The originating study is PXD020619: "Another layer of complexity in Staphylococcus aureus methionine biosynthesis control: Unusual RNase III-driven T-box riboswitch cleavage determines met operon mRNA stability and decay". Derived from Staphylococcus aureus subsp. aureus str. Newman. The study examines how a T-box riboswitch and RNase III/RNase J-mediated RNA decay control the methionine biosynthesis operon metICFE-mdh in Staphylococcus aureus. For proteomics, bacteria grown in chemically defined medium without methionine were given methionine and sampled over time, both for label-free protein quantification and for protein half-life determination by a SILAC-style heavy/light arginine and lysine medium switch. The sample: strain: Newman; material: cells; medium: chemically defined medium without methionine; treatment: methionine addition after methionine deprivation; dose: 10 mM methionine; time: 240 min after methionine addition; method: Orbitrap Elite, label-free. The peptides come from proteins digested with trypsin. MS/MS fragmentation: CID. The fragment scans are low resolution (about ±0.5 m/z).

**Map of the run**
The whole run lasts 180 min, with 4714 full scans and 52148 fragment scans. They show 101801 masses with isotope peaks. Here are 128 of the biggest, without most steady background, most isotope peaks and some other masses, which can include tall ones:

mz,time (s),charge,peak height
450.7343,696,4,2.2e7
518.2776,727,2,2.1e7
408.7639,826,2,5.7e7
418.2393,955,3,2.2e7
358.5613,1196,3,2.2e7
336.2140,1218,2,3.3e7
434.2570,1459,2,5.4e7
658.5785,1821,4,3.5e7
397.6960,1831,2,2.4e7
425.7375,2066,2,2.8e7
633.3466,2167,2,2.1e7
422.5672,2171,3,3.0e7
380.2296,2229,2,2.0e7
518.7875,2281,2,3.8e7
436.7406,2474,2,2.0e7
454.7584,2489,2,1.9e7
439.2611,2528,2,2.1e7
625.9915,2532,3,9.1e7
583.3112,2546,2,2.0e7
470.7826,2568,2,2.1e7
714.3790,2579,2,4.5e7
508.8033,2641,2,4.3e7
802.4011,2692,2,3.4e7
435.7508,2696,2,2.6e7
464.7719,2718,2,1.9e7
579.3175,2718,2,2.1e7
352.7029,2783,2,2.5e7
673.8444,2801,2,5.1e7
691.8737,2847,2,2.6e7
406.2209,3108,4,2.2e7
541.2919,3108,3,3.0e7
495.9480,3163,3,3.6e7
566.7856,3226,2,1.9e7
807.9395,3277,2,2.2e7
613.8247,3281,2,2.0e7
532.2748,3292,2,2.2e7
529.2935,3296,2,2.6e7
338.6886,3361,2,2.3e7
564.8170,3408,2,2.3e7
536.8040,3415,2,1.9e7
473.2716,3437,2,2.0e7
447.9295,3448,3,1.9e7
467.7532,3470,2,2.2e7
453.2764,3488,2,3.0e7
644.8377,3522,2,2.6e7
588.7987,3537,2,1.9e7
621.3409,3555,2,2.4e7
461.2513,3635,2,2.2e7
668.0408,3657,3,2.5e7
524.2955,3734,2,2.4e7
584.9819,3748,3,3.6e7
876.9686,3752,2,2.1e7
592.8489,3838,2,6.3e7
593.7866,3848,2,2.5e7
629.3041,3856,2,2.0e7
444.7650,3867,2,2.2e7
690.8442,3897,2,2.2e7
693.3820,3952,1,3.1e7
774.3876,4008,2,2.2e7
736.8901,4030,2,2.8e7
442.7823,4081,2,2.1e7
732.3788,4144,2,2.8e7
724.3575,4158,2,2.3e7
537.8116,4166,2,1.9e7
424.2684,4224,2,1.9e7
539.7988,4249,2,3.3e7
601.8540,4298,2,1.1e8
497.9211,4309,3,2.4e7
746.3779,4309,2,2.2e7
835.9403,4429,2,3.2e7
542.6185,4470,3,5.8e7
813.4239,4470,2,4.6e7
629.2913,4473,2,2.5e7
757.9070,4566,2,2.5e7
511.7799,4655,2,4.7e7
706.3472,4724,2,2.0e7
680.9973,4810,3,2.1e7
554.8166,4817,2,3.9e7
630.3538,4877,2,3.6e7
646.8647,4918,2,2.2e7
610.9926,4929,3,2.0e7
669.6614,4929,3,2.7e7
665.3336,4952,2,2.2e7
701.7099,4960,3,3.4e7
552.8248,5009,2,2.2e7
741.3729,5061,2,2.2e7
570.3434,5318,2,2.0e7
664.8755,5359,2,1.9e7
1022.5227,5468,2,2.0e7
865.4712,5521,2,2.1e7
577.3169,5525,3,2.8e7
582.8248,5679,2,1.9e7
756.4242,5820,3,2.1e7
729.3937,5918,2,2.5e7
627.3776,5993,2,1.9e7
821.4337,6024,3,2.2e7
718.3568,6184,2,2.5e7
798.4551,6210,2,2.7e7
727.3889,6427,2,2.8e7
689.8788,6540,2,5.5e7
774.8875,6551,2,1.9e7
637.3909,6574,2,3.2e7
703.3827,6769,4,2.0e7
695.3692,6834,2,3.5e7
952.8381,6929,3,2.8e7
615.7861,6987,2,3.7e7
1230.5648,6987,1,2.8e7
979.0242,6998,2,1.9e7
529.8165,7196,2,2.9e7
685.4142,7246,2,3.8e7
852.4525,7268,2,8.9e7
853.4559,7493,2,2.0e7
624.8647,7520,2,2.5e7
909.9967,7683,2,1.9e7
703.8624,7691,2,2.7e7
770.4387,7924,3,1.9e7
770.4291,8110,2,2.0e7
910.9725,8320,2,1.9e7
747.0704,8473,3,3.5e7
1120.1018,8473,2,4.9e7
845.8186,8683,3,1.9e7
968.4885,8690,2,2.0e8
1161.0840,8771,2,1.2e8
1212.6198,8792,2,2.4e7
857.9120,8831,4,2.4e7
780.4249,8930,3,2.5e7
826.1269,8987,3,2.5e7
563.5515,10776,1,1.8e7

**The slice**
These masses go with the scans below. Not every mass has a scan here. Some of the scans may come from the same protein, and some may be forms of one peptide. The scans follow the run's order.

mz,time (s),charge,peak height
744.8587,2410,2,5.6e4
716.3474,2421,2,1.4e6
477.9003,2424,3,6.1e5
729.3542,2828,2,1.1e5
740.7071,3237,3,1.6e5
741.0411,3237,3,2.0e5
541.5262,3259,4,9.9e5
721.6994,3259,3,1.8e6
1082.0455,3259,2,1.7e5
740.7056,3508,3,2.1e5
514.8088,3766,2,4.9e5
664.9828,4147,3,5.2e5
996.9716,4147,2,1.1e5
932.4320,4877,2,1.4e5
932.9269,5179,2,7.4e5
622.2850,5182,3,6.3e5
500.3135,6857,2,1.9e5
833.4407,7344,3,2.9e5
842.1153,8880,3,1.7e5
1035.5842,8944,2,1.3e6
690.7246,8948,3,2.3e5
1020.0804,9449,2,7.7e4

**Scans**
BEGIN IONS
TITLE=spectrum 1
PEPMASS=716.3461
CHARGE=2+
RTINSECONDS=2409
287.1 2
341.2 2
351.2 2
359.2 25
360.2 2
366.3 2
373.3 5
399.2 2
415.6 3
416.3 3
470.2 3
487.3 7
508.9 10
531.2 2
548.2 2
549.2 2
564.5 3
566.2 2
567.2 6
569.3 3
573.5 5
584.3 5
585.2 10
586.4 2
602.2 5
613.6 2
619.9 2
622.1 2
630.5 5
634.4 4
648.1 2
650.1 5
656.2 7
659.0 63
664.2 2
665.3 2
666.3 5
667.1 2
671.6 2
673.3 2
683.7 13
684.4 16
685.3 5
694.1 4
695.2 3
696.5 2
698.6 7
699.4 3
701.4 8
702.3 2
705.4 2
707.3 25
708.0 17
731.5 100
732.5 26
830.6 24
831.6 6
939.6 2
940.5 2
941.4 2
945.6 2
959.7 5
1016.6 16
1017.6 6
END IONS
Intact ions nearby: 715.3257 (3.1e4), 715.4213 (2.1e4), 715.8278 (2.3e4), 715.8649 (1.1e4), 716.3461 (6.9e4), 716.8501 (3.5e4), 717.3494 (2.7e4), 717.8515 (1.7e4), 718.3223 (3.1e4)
Annotated peaks: 359.2 -> y_3 +PSR, 487.3 -> y_4 +K, 634.4 -> y_5 +F, 731.5 -> y_6 +P, 366.3 -> y_6++, 830.6 -> y_7 +V, 959.7 -> y_8 +E, 1016.6 -> y_9 +G, 508.9 -> y_9++, 573.5 -> y_10++ +E, 630.5 -> y_11++ +N, 659.0 -> y_12++ +G, 416.3 -> b_4, 602.2 -> b_6 +GE, 701.4 -> b_7 +V, 341.2 -> y_3-H2O, 399.2 -> b_4-NH3, 584.3 -> b_6-H2O, 585.2 -> b_6-NH3, 684.4 -> b_7-NH3, 707.3 -> precursor-H2O++, 360.2 -> y_3 M+1, 586.4 -> b_6-NH3 M+1, 685.3 -> b_7-NH3 M+1, 702.3 -> b_7 M+1, 732.5 -> y_6 M+1, 831.6 -> y_7 M+1, 1017.6 -> y_9 M+1
Candidates, best first:
#1 DGNEGEVPFKPSR 99%
Protein: Aconitate hydratase A (acnA, P63433)

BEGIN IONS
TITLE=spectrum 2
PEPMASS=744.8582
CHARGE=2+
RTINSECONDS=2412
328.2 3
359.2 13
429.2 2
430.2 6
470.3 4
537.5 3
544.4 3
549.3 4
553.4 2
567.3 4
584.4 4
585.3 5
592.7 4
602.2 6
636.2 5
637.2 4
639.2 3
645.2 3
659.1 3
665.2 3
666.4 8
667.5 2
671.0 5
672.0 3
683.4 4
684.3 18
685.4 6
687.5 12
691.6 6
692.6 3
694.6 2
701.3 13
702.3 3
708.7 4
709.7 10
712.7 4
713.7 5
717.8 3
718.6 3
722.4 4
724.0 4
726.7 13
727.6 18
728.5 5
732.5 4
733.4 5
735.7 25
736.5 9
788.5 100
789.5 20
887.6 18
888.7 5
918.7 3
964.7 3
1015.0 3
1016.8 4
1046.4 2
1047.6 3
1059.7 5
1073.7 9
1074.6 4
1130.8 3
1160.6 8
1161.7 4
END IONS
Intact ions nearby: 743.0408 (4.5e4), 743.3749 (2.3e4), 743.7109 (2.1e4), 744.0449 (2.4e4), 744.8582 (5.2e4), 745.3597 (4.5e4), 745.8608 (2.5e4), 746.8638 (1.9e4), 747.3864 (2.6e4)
Compared with scan 1, the neutral mass is about 57.02 Da heavier. Recurring here: scan 1's b_6, b_7 and y_3. Shifted by that mass: that scan's y_4 to 544.4, y_5 to 691.6, y_6 to 788.5, y_7 to 887.6, y_9 to 1073.7.
Annotated peaks: 359.2 -> y_3 +PSR, 544.4 -> y_4 +K[Carbamidomethyl], 691.6 -> y_5 +F, 788.5 -> y_6 +P, 887.6 -> y_7 +V, 1073.7 -> y_9 +GE, 687.5 -> y_12++ +GNE, 602.2 -> b_6, 701.3 -> b_7 +V, 585.3 -> b_6-NH3, 684.3 -> b_7-NH3, 735.7 -> precursor-H2O++, 685.4 -> b_7-NH3 M+1, 692.6 -> y_5 M+1, 702.3 -> b_7 M+1, 789.5 -> y_6 M+1, 888.7 -> y_7 M+1, 1074.6 -> y_9 M+1
Candidates, best first:
#1 DGNEGEVPFK[Carbamidomethyl]PSR 90%
Protein: Aconitate hydratase A (acnA, P63433)

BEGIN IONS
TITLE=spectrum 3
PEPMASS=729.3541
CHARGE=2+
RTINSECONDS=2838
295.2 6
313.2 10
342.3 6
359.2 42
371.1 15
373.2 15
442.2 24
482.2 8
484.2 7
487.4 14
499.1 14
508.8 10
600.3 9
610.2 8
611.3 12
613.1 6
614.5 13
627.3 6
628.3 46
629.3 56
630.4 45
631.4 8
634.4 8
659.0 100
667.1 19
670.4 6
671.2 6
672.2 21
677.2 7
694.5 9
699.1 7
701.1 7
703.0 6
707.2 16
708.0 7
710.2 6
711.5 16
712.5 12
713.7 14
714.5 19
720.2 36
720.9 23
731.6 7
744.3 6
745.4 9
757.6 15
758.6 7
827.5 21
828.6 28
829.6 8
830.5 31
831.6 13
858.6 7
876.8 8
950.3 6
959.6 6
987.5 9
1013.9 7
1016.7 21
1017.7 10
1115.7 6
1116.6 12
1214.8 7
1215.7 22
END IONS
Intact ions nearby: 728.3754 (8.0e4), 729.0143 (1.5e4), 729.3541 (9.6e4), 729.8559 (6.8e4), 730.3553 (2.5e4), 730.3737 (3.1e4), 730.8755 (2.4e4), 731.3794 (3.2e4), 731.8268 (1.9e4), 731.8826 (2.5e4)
Relative to scan 1, this peptide measures about 26.02 Da heavier. Recurring here: that scan's y_4, y_5, y_6, y_7, y_8, y_9, y_9++ and y_12++. Shifted by that mass: scan 1's b_4 to 442.2, b_6 to 628.3.
Annotated peaks: 359.2 -> y_3 +PSR, 487.4 -> y_4 +K, 634.4 -> y_5 +F, 731.6 -> y_6 +P, 830.5 -> y_7 +V, 959.6 -> y_8 +E, 1016.7 -> y_9 +G, 508.8 -> y_9++, 659.0 -> y_12++ +GNE, 313.2 -> b_3 +[Delta:H(2)C(2)]-DGN, 442.2 -> b_4 +E, 499.1 -> b_5 +G, 628.3 -> b_6 +E, 342.3 -> y_3-NH3, 714.5 -> y_6-NH3, 295.2 -> b_3-H2O, 482.2 -> b_5-NH3, 610.2 -> b_6-H2O, 611.3 -> b_6-NH3, 710.2 -> b_7-NH3, 720.2 -> precursor-H2O++, 831.6 -> y_7 M+1, 1017.7 -> y_9 M+1
Candidates, best first:
#1 [Delta:H(2)C(2)]-DGNEGEVPFKPSR 85%
Protein: Aconitate hydratase A (acnA, P63433)

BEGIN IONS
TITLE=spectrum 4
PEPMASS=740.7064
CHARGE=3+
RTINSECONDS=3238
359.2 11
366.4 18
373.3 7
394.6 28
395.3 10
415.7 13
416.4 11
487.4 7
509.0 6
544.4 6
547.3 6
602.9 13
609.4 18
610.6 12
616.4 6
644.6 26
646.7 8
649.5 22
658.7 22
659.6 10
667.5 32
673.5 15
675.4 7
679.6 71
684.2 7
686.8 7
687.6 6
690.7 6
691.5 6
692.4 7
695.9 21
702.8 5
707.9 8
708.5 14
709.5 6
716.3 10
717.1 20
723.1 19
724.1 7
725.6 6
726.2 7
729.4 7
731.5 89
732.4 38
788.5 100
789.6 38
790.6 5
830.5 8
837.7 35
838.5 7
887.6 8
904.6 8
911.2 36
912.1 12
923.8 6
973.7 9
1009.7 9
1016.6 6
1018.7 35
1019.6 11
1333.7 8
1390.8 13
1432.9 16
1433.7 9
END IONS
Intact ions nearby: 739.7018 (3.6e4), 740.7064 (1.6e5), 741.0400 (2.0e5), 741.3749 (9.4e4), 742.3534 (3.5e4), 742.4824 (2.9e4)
Relative to scan 1, the neutral mass is about 788.42 Da heavier. Shared peaks include that scan's y_3, y_4, y_6, y_6++, y_7, y_9, y_9++ and y_12++. Shifted by that mass: that scan's b_6 to 1390.8 (b_13 here).
Annotated peaks: 359.2 -> y_3 +PSR, 487.4 -> y_4 +K, 731.5 -> y_6 +PF, 366.4 -> y_6++, 830.5 -> y_7 +V, 1016.6 -> y_9 +GE, 509.0 -> y_9++, 658.7 -> y_12++ +GNE, 716.3 -> y_13++ +D, 837.7 -> y_15++ +GK[Carbamidomethyl], 911.2 -> y_16++ +F, 1018.7 -> y_18++ +SQ, 679.6 -> y_18+++, 547.3 -> b_5, 395.3 -> b_7++ +GK[Carbamidomethyl], 904.6 -> b_8 +D, 602.9 -> b_11++ +GNE, 1390.8 -> b_13 +GE, 695.9 -> b_13++, 616.4 -> y_5-H2O, 1009.7 -> y_18-H2O++, 887.6 -> b_8-NH3, 732.4 -> y_6 M+1
Candidates, best first:
#1 ALSQFGK[Carbamidomethyl]DGNEGEVPFKPSR 65%
Protein: Aconitate hydratase A (acnA, P63433), if the peptide is right

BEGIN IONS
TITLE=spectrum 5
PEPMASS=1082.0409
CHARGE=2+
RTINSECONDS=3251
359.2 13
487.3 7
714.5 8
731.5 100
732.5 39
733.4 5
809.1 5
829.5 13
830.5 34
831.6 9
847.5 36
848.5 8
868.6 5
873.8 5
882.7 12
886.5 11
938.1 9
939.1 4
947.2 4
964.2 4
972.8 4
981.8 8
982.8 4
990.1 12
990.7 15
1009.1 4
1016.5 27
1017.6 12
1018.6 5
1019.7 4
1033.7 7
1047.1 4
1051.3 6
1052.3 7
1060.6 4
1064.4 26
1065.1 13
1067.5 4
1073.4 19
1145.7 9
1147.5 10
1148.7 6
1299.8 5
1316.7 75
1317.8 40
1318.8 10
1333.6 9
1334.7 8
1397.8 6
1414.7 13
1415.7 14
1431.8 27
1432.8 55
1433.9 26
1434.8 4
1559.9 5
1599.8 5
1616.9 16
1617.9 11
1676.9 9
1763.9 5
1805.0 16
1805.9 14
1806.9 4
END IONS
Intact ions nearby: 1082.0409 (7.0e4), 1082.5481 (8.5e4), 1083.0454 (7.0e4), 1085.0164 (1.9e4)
Against scan 1, the neutral mass is about 731.39 Da heavier. Shared peaks include scan 1's y_3, y_4, y_6, y_7 and y_9. Moved by the same mass: that scan's b_4 to 1147.5 (b_11 here), b_6 to 1333.6 (b_13 here), b_7 to 1432.8 (b_14 here).
Annotated peaks: 359.2 -> y_3 +PSR, 487.3 -> y_4 +K, 731.5 -> y_6 +PF, 830.5 -> y_7 +V, 1016.5 -> y_9 +GE, 1145.7 -> y_10 +E, 1316.7 -> y_12 +GN, 1431.8 -> y_13 +D, 1559.9 -> y_14 +K, 1616.9 -> y_15 +G, 809.1 -> y_15++, 1763.9 -> y_16 +F, 882.7 -> y_16++, 990.1 -> y_18++ +SQ, 847.5 -> b_8, 1147.5 -> b_11 +GNE, 1333.6 -> b_13 +GE, 1432.8 -> b_14 +V, 1676.9 -> b_16 +PF, 1805.0 -> b_17 +K, 1299.8 -> y_12-NH3, 1599.8 -> y_15-NH3, 829.5 -> b_8-H2O, 886.5 -> b_9-H2O, 1415.7 -> b_14-NH3, 1414.7 -> b_14-H2O or y_13-NH3, 1073.4 -> precursor-H2O++, 831.6 -> y_7 M+1, 848.5 -> b_8 M+1, 1017.6 -> y_9 M+1, 1148.7 -> b_11 M+1, 1317.8 -> y_12 M+1, 1334.7 -> b_13 M+1, 1433.9 -> b_14 M+1, 1617.9 -> y_15 M+1, 1805.9 -> b_17 M+1
Candidates, best first:
#1 ALSQFGKDGNEGEVPFKPSR 99%
Protein: Aconitate hydratase A (acnA, P63433)

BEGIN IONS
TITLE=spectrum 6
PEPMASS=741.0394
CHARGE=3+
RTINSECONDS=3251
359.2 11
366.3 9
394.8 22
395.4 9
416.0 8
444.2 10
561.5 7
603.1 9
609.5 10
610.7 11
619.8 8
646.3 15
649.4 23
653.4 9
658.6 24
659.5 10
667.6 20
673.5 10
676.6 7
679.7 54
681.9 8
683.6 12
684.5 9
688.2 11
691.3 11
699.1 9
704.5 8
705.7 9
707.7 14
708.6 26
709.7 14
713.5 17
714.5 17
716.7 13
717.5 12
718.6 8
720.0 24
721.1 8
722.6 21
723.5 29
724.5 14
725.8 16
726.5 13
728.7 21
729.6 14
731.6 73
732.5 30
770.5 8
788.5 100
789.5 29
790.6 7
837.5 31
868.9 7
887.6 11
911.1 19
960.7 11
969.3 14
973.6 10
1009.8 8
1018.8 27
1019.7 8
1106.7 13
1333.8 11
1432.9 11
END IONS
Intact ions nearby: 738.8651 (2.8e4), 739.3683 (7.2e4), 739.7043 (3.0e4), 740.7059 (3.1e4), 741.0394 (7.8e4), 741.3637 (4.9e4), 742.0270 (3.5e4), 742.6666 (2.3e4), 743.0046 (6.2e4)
Annotated peaks: 359.2 -> y_3 +PSR, 731.6 -> y_6 +PFK, 366.3 -> y_6++, 416.0 -> y_7++ +V, 716.7 -> y_13++, 837.5 -> y_15++ +GK[Carboxymethyl], 679.7 -> y_18+++ +SQF, 714.5 -> y_6-NH3, 732.5 -> y_6 M+1
Candidates, best first:
#1 ALSQFGK[Carboxymethyl]DGNEGEVPFKPSR 30%
Protein: Aconitate hydratase A (acnA, P63433), if the peptide is right

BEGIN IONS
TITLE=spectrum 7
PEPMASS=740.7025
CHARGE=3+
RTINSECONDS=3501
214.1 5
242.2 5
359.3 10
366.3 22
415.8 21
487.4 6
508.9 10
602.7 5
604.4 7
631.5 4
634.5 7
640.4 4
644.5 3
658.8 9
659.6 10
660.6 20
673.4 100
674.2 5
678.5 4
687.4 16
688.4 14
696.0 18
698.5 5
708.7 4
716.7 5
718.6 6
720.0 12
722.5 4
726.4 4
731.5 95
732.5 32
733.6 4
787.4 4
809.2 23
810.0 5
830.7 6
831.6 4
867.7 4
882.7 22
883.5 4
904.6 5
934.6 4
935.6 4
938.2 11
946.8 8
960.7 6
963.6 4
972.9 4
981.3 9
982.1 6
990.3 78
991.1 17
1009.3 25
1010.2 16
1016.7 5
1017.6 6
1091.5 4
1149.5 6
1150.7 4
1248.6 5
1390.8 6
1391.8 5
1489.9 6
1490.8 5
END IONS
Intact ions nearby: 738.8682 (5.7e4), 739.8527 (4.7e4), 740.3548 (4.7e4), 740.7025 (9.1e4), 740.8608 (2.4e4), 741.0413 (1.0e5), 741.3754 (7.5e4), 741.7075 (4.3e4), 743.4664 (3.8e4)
Annotated peaks: 359.3 -> y_3 +PSR, 487.4 -> y_4 +K, 634.5 -> y_5 +F, 731.5 -> y_6 +P, 366.3 -> y_6++, 830.7 -> y_7 +V, 415.8 -> y_7++, 1016.7 -> y_9 +GE, 508.9 -> y_9++, 658.8 -> y_12++ +GNE, 716.7 -> y_13++ +D, 809.2 -> y_15++ +GK, 882.7 -> y_16++ +F, 946.8 -> y_17++ +Q, 990.3 -> y_18++ +S, 660.6 -> y_18+++, 242.2 -> b_2 +[Carbamidomethyl]-AL, 604.4 -> b_5 +SQF, 904.6 -> b_8 +GKD, 1390.8 -> b_13, 696.0 -> b_13++, 1489.9 -> b_14 +V, 867.7 -> b_16++ +PF, 981.3 -> y_18-H2O++, 732.5 -> y_6 M+1, 831.6 -> y_7 M+1, 1391.8 -> b_13 M+1, 1490.8 -> b_14 M+1
Candidates, best first:
#1 [Carbamidomethyl]-ALSQFGKDGNEGEVPFKPSR 35%
Protein: Aconitate hydratase A (acnA, P63433), if the peptide is right

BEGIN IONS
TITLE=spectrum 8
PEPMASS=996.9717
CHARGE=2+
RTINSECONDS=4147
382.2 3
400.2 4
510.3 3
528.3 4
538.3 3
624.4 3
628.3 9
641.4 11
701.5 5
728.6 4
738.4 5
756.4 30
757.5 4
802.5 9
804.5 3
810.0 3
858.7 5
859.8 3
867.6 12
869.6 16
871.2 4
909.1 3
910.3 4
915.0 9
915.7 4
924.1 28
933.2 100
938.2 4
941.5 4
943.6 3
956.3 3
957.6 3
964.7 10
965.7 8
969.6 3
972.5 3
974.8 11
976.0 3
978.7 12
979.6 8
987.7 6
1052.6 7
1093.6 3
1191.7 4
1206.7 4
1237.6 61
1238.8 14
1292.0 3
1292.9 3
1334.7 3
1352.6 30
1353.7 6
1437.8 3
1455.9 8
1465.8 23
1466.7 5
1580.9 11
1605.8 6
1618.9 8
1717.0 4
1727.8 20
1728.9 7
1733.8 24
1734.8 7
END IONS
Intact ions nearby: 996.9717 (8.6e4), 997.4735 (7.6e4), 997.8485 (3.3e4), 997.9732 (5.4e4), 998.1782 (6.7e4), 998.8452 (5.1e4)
Annotated peaks: 538.3 -> y_4, 701.5 -> y_5 +Y, 802.5 -> y_6 +T, 1052.6 -> y_8 +SY, 1237.6 -> y_10 +GQ, 1352.6 -> y_11 +N[Deamidated], 1465.8 -> y_12 +L, 1580.9 -> y_13 +D, 1727.8 -> y_14 +F, 933.2 -> y_15++ +H, 528.3 -> b_4, 641.4 -> b_5 +L, 756.4 -> b_6 +N[Deamidated], 941.5 -> b_8 +GQ, 1191.7 -> b_10 +SY, 1455.9 -> b_12 +TY, 1618.9 -> b_13 +Y, 1733.8 -> b_14 +D, 867.6 -> b_14++, 1334.7 -> y_11-H2O, 510.3 -> b_4-H2O, 624.4 -> b_5-NH3, 738.4 -> b_6-H2O, 1437.8 -> b_12-H2O, 915.0 -> b_15-H2O++, 924.1 -> b_15++ or y_15-H2O++, 757.5 -> b_6 M+1, 1238.8 -> y_10 M+1, 1353.7 -> y_11 M+1, 1466.7 -> y_12 M+1, 1728.9 -> y_14 M+1, 1734.8 -> b_14 M+1
Candidates, best first:
#1 KHFDLN[Deamidated]GQSYTYYDLK 98%
Protein: Aconitate hydratase A (acnA, P63433)

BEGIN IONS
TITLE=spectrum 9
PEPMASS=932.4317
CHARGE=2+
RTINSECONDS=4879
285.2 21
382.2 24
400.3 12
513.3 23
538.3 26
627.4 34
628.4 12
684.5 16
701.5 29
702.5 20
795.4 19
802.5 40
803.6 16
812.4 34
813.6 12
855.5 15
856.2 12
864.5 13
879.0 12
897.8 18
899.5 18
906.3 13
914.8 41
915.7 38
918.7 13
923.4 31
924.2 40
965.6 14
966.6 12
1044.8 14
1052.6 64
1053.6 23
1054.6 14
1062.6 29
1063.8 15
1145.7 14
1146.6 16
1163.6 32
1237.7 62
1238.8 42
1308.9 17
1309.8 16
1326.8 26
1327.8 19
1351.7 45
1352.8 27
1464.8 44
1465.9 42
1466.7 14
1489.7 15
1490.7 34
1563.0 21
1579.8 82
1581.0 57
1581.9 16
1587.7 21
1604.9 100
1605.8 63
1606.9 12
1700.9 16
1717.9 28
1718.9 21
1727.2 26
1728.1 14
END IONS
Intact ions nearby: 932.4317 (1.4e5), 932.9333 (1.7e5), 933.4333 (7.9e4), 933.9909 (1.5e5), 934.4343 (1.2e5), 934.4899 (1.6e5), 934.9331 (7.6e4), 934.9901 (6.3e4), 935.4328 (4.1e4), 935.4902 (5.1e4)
Relative to scan 8, the neutral mass is about 129.08 Da lighter. Shared peaks include that scan's y_4, y_5, y_6, y_8 and y_10. Moved by the same mass: that scan's b_6 to 627.4 (b_5 here), b_8 to 812.4 (b_7 here), b_10 to 1062.6 (b_9 here), b_12 to 1326.8 (b_11 here), b_13 to 1489.7 (b_12 here).
Annotated peaks: 538.3 -> y_4, 701.5 -> y_5 +Y, 802.5 -> y_6 +T, 965.6 -> y_7 +Y, 1052.6 -> y_8 +S, 1237.7 -> y_10 +GQ, 1351.7 -> y_11 +N, 1464.8 -> y_12 +L, 1579.8 -> y_13 +D, 285.2 -> b_2 +HF, 400.3 -> b_3 +D, 513.3 -> b_4 +L, 627.4 -> b_5 +N, 812.4 -> b_7 +GQ, 899.5 -> b_8 +S, 1062.6 -> b_9 +Y, 1163.6 -> b_10 +T, 1326.8 -> b_11 +Y, 1489.7 -> b_12 +Y, 1604.9 -> b_13 +D, 1717.9 -> b_14 +L, 382.2 -> b_3-H2O, 795.4 -> b_7-NH3, 1145.7 -> b_10-H2O, 1146.6 -> b_10-NH3, 1587.7 -> b_13-NH3, 1700.9 -> b_14-NH3, 684.5 -> b_6 or y_5-NH3, 923.4 -> precursor-H2O++, 628.4 -> b_5 M+1, 803.6 -> y_6 M+1, 813.6 -> b_7 M+1, 1053.6 -> y_8 M+1, 1063.8 -> b_9 M+1, 1238.8 -> y_10 M+1, 1327.8 -> b_11 M+1, 1352.8 -> y_11 M+1, 1465.9 -> y_12 M+1, 1581.0 -> y_13 M+1, 1605.8 -> b_13 M+1, 1718.9 -> b_14 M+1
Candidates, best first:
#1 HFDLNGQSYTYYDLK 99%
Protein: Aconitate hydratase A (acnA, P63433)

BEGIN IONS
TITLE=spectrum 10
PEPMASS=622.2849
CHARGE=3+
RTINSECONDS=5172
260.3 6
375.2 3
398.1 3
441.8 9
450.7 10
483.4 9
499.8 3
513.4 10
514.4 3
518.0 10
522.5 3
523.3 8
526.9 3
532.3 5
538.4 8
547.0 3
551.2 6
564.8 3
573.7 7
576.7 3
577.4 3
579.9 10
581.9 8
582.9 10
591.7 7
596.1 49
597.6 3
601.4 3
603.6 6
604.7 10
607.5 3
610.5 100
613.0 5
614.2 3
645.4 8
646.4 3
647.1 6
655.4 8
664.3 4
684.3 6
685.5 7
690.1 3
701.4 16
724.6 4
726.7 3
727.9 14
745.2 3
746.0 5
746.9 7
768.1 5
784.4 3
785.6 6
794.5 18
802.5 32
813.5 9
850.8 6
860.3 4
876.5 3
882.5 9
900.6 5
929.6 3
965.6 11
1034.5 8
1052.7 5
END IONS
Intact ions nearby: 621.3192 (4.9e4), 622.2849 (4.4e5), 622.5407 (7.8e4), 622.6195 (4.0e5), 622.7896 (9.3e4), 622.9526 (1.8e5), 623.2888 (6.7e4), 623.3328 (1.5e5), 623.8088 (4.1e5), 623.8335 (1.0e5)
Against scan 9, this peptide measures about 0.98 Da heavier. Recurring here: that scan's b_4, y_4, y_5, y_6, y_7 and y_8.
Annotated peaks: 260.3 -> y_2 +LK, 375.2 -> y_3 +D, 538.4 -> y_4 +Y, 701.4 -> y_5 +Y, 802.5 -> y_6 +T, 965.6 -> y_7 +Y, 483.4 -> y_7++, 1052.7 -> y_8 +S, 526.9 -> y_8++, 513.4 -> b_4, 685.5 -> b_6 +N[Deamidated]G, 813.5 -> b_7 +Q, 900.6 -> b_8 +S, 450.7 -> b_8++, 532.3 -> b_9++ +Y, 582.9 -> b_10++ +T, 746.0 -> b_12++ +YY, 518.0 -> y_8-H2O++, 581.9 -> y_9-H2O++, 882.5 -> b_8-H2O, 441.8 -> b_8-H2O++, 523.3 -> b_9-H2O++, 794.5 -> b_13-H2O++, 610.5 -> y_10-H2O++ or b_5-H2O, 514.4 -> b_4 M+1
Candidates, best first:
#1 HFDLN[Deamidated]GQSYTYYDLK 85%
#2 HFDLNGQ[Deamidated]SYTYYDLK 10%
Protein: Aconitate hydratase A (acnA, P63433)

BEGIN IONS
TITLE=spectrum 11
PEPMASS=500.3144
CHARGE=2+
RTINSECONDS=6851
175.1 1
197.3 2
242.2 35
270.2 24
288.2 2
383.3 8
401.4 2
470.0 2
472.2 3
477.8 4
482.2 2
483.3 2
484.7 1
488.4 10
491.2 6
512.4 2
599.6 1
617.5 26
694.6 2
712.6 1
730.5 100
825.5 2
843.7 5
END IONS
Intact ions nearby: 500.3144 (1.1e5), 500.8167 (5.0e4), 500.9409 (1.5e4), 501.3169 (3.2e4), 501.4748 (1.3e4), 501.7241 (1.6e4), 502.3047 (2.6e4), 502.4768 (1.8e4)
Annotated peaks: 288.2 -> y_2 +LR, 401.4 -> y_3 +L, 488.4 -> y_4 +S, 617.5 -> y_5 +E, 730.5 -> y_6 +L, 843.7 -> y_7 +L, 270.2 -> b_2 +[Carbamidomethyl]-VL, 383.3 -> b_3 +L, 512.4 -> b_4 +E, 242.2 -> a_2
Candidates, best first:
#1 [Carbamidomethyl]-VLLESLLR 85%
Protein: Aconitate hydratase A (acnA, P63433)

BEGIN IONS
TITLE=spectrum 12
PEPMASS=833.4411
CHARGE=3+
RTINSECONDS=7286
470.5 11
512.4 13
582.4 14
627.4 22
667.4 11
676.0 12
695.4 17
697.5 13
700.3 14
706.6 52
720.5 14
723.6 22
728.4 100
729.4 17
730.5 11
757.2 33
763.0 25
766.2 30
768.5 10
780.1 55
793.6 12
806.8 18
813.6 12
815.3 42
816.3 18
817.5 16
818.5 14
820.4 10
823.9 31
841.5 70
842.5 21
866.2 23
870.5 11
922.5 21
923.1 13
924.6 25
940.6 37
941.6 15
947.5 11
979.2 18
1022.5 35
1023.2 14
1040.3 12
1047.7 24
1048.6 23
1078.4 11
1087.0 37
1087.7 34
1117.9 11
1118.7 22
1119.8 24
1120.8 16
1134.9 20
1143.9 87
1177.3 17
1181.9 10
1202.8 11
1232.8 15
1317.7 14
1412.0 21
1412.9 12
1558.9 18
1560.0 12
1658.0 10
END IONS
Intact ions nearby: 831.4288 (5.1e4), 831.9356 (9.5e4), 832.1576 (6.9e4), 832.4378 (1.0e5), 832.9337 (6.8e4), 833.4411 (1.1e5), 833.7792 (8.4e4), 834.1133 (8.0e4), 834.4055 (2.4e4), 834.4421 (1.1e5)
Annotated peaks: 512.4 -> y_4, 627.4 -> y_5 +D, 728.4 -> y_6 +T, 841.5 -> y_7 +I, 940.6 -> y_8 +V, 1087.7 -> y_9 +F, 1317.7 -> y_11 +DD, 866.2 -> y_14++ +RQE, 979.2 -> y_16++ +LL, 1022.5 -> y_17++ +S, 1087.0 -> y_18++ +E, 1143.9 -> y_19++ +L, 763.0 -> y_19+++, 768.5 -> b_7, 924.6 -> b_8 +R, 1181.9 -> b_10 +QE, 1412.0 -> b_12 +DD, 706.6 -> b_12++, 1558.9 -> b_13 +F, 780.1 -> b_13++, 1658.0 -> b_14 +V, 582.4 -> b_10-H2O++, 697.5 -> b_12-H2O++, 922.5 -> y_15++ or y_8-H2O, 729.4 -> y_6 M+1, 842.5 -> y_7 M+1, 941.6 -> y_8 M+1, 1412.9 -> b_12 M+1, 1560.0 -> b_13 M+1
Candidates, best first:
#1 VLLESLLRQEDDFVITDDHIK 99%
Protein: Aconitate hydratase A (acnA, P63433)

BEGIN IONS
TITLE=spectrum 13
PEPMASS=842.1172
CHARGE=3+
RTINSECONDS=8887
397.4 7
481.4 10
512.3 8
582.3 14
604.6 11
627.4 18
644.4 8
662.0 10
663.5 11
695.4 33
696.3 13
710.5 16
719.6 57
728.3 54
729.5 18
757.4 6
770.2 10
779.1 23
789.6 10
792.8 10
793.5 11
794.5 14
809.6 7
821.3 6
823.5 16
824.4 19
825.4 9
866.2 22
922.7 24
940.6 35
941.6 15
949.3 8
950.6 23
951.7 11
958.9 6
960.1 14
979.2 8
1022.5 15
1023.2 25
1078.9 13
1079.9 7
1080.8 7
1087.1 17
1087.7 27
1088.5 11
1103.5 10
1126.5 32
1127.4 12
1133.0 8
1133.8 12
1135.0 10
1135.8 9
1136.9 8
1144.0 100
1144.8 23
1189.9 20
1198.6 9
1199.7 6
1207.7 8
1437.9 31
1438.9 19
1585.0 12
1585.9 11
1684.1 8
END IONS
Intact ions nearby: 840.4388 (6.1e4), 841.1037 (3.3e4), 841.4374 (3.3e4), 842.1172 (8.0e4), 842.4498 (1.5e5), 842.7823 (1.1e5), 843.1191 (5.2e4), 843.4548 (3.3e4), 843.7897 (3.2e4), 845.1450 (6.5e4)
Compared with scan 12, the neutral mass is about 26.03 Da heavier. Recurring here: that scan's y_6, y_8, y_9, y_14++, y_16++, y_17++, y_18++ and y_19++. Moved by the same mass, divided by the ion's charge: scan 12's b_7 to 794.5, b_8 to 950.6, b_10 to 1207.7, b_12 to 1437.9, b_12++ to 719.6.
Annotated peaks: 397.4 -> y_3 +HIK, 512.3 -> y_4 +D, 627.4 -> y_5 +D, 728.3 -> y_6 +T, 940.6 -> y_8 +VI, 1087.7 -> y_9 +F, 866.2 -> y_14++, 922.7 -> y_15++ +L, 979.2 -> y_16++ +L, 1022.5 -> y_17++ +S, 1087.1 -> y_18++ +E, 1144.0 -> y_19++ +L, 481.4 -> b_4, 794.5 -> b_7 +SLL, 950.6 -> b_8 +R, 1207.7 -> b_10 +QE, 604.6 -> b_10++, 662.0 -> b_11++ +D, 1437.9 -> b_12 +D, 719.6 -> b_12++, 1585.0 -> b_13 +F, 1684.1 -> b_14 +V, 1133.0 -> b_19++, 1189.9 -> b_20++ +I, 823.5 -> y_7-H2O, 824.4 -> y_7-NH3, 779.1 -> y_13-H2O++, 663.5 -> b_6-H2O, 729.5 -> y_6 M+1, 825.4 -> y_7-NH3 M+1, 941.6 -> y_8 M+1, 951.7 -> b_8 M+1, 1088.5 -> y_9 M+1, 1438.9 -> b_12 M+1, 1585.9 -> b_13 M+1
Candidates, best first:
#1 [Delta:H(2)C(2)]-VLLESLLRQEDDFVITDDHIK 85%
Protein: Aconitate hydratase A (acnA, P63433)

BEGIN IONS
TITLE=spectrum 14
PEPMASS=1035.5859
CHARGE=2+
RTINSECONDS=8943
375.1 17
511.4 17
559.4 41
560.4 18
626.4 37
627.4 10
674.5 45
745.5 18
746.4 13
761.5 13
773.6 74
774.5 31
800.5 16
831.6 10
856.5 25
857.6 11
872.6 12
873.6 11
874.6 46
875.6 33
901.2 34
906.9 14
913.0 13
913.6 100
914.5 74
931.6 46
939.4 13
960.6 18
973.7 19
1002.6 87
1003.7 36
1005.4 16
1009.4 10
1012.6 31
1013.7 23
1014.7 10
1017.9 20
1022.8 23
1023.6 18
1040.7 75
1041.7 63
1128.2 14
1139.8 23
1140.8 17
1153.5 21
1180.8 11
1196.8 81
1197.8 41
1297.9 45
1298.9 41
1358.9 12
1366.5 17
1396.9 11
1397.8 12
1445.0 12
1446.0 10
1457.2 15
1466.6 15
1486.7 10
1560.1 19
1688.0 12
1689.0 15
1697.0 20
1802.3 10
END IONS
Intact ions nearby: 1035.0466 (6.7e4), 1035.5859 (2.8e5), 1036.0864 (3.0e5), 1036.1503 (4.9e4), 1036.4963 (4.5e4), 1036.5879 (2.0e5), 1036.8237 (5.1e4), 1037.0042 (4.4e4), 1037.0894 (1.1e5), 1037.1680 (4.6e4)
Annotated peaks: 559.4 -> y_5, 674.5 -> y_6 +D, 872.6 -> y_8 +VV, 1040.7 -> y_10 +PA, 1139.8 -> y_11 +V, 1196.8 -> y_12 +G, 1297.9 -> y_13 +T, 1445.0 -> y_14 +F, 1560.1 -> y_15 +D, 1688.0 -> y_16 +Q, 901.2 -> y_17++ +L, 511.4 -> b_4, 626.4 -> b_5 +D, 874.6 -> b_7 +FT, 931.6 -> b_8 +G, 1396.9 -> b_13, 1022.8 -> y_10-H2O, 856.5 -> b_7-H2O, 913.6 -> b_8-H2O, 1012.6 -> b_9-H2O, 1180.8 -> b_11-H2O, 745.5 -> a_6, 773.6 -> y_7 or b_6, 560.4 -> y_5 M+1, 627.4 -> b_5 M+1, 875.6 -> b_7 M+1, 914.5 -> b_8-H2O M+1, 1013.7 -> b_9-H2O M+1, 1023.6 -> y_10-H2O M+1, 1140.8 -> y_11 M+1, 1197.8 -> y_12 M+1, 1298.9 -> y_13 M+1, 1397.8 -> b_13 M+1, 1446.0 -> y_14 M+1, 1689.0 -> y_16 M+1
Candidates, best first:
#1 [Carbamidomethyl]-VILQDFTGVPAVVDLASLR 60%
Protein: Aconitate hydratase A (acnA, P63433), if the peptide is right

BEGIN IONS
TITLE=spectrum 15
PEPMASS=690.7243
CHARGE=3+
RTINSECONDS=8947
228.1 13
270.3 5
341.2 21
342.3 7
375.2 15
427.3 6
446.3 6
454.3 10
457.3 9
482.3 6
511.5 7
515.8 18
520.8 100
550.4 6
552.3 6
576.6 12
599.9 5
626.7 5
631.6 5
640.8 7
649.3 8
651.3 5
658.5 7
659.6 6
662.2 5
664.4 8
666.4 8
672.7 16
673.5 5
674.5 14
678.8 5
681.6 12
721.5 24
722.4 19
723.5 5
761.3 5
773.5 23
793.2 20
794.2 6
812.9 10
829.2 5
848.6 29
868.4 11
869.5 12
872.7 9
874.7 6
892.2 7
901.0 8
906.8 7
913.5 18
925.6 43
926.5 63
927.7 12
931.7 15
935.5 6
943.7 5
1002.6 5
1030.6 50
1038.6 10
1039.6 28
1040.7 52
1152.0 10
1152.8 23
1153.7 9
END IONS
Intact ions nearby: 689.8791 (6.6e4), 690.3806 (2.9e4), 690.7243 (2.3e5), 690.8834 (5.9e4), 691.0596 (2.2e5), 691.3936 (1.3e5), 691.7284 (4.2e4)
Annotated peaks: 375.2 -> y_3 +SLR, 446.3 -> y_4 +A, 674.5 -> y_6 +DL, 872.7 -> y_8 +VV, 943.7 -> y_9 +A, 1040.7 -> y_10 +P, 520.8 -> y_10++, 901.0 -> y_17++, 511.5 -> b_4, 874.7 -> b_7 +DFT, 931.7 -> b_8 +G, 1030.6 -> b_9 +V, 515.8 -> b_9++, 599.9 -> b_11++ +PA, 812.9 -> b_15++, 848.6 -> b_16++ +A, 913.5 -> b_8-H2O, 773.5 -> y_7 or b_6
Candidates, best first:
#1 [Carbamidomethyl]-VILQDFTGVPAVVDLASLR 65%
Protein: Aconitate hydratase A (acnA, P63433), if the peptide is right

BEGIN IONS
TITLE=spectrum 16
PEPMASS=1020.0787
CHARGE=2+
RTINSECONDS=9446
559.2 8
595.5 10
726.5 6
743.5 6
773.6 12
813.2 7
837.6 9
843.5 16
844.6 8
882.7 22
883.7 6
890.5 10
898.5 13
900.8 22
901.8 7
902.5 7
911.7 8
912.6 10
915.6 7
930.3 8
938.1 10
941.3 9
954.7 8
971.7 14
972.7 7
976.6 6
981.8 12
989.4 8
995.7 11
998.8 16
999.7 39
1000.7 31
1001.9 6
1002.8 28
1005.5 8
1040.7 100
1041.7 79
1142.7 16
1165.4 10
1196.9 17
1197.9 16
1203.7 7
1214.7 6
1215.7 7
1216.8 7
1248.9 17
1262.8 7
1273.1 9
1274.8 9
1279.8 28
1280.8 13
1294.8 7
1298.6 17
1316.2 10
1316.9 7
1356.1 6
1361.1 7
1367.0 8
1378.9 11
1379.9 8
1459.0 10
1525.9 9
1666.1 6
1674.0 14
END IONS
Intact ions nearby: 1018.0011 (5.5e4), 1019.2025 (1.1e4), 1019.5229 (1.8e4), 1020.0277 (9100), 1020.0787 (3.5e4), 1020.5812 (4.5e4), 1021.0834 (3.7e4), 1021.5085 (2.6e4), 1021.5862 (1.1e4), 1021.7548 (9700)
Annotated peaks: 773.6 -> y_7, 1040.7 -> y_10 +PAV, 1196.9 -> y_12 +GV, 595.5 -> b_5, 843.5 -> b_7 +FT, 999.7 -> b_9 +GV, 882.7 -> b_8-H2O, 971.7 -> a_9, 844.6 -> b_7 M+1, 883.7 -> b_8-H2O M+1, 1000.7 -> b_9 M+1, 1041.7 -> y_10 M+1, 1197.9 -> y_12 M+1
Candidates, best first:
#1 [Delta:H(2)C(2)]-VILQDFTGVPAVVDLASLR 40%
Protein: Aconitate hydratase A (acnA, P63433), if the peptide is right

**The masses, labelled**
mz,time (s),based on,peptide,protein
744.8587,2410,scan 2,DGNEGEVPFK[Carbamidomethyl]PSR,acnA
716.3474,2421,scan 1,DGNEGEVPFKPSR,acnA
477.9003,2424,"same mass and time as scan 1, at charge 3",DGNEGEVPFKPSR,acnA
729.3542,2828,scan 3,[Delta:H(2)C(2)]-DGNEGEVPFKPSR,acnA
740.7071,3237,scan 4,ALSQFGK[Carbamidomethyl]DGNEGEVPFKPSR (uncertain),"acnA, if the peptide is right"
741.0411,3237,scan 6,ALSQFGK[Carboxymethyl]DGNEGEVPFKPSR (only a guess),"acnA, if the peptide is right"
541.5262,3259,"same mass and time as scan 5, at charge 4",ALSQFGKDGNEGEVPFKPSR,acnA
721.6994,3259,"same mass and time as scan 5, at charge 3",ALSQFGKDGNEGEVPFKPSR,acnA
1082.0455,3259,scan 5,ALSQFGKDGNEGEVPFKPSR,acnA
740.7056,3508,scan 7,[Carbamidomethyl]-ALSQFGKDGNEGEVPFKPSR (only a guess),"acnA, if the peptide is right"
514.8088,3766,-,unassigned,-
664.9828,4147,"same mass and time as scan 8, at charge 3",KHFDLN[Deamidated]GQSYTYYDLK,acnA
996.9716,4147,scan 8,KHFDLN[Deamidated]GQSYTYYDLK,acnA
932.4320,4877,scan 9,HFDLNGQSYTYYDLK,acnA
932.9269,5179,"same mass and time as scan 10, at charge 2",HFDLN[Deamidated]GQSYTYYDLK (site uncertain),acnA
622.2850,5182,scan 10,HFDLN[Deamidated]GQSYTYYDLK (site uncertain),acnA
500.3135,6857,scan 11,[Carbamidomethyl]-VLLESLLR,acnA
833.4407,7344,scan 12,VLLESLLRQEDDFVITDDHIK,acnA
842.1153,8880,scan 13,[Delta:H(2)C(2)]-VLLESLLRQEDDFVITDDHIK,acnA
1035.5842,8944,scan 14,[Carbamidomethyl]-VILQDFTGVPAVVDLASLR (uncertain),"acnA, if the peptide is right"
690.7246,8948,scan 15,[Carbamidomethyl]-VILQDFTGVPAVVDLASLR (uncertain),"acnA, if the peptide is right"
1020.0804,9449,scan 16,[Delta:H(2)C(2)]-VILQDFTGVPAVVDLASLR (only a guess),"acnA, if the peptide is right"

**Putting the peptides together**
- Scans 1, 2, 3, 5, 8, 9, 10, 11, 12 and 13: 6 peptides of Aconitate hydratase A (acnA, P63433). These scans cover residues 11-26 and 45-85 of its 901 residues. Scans 4, 6, 7, 14, 15 and 16 may belong here too.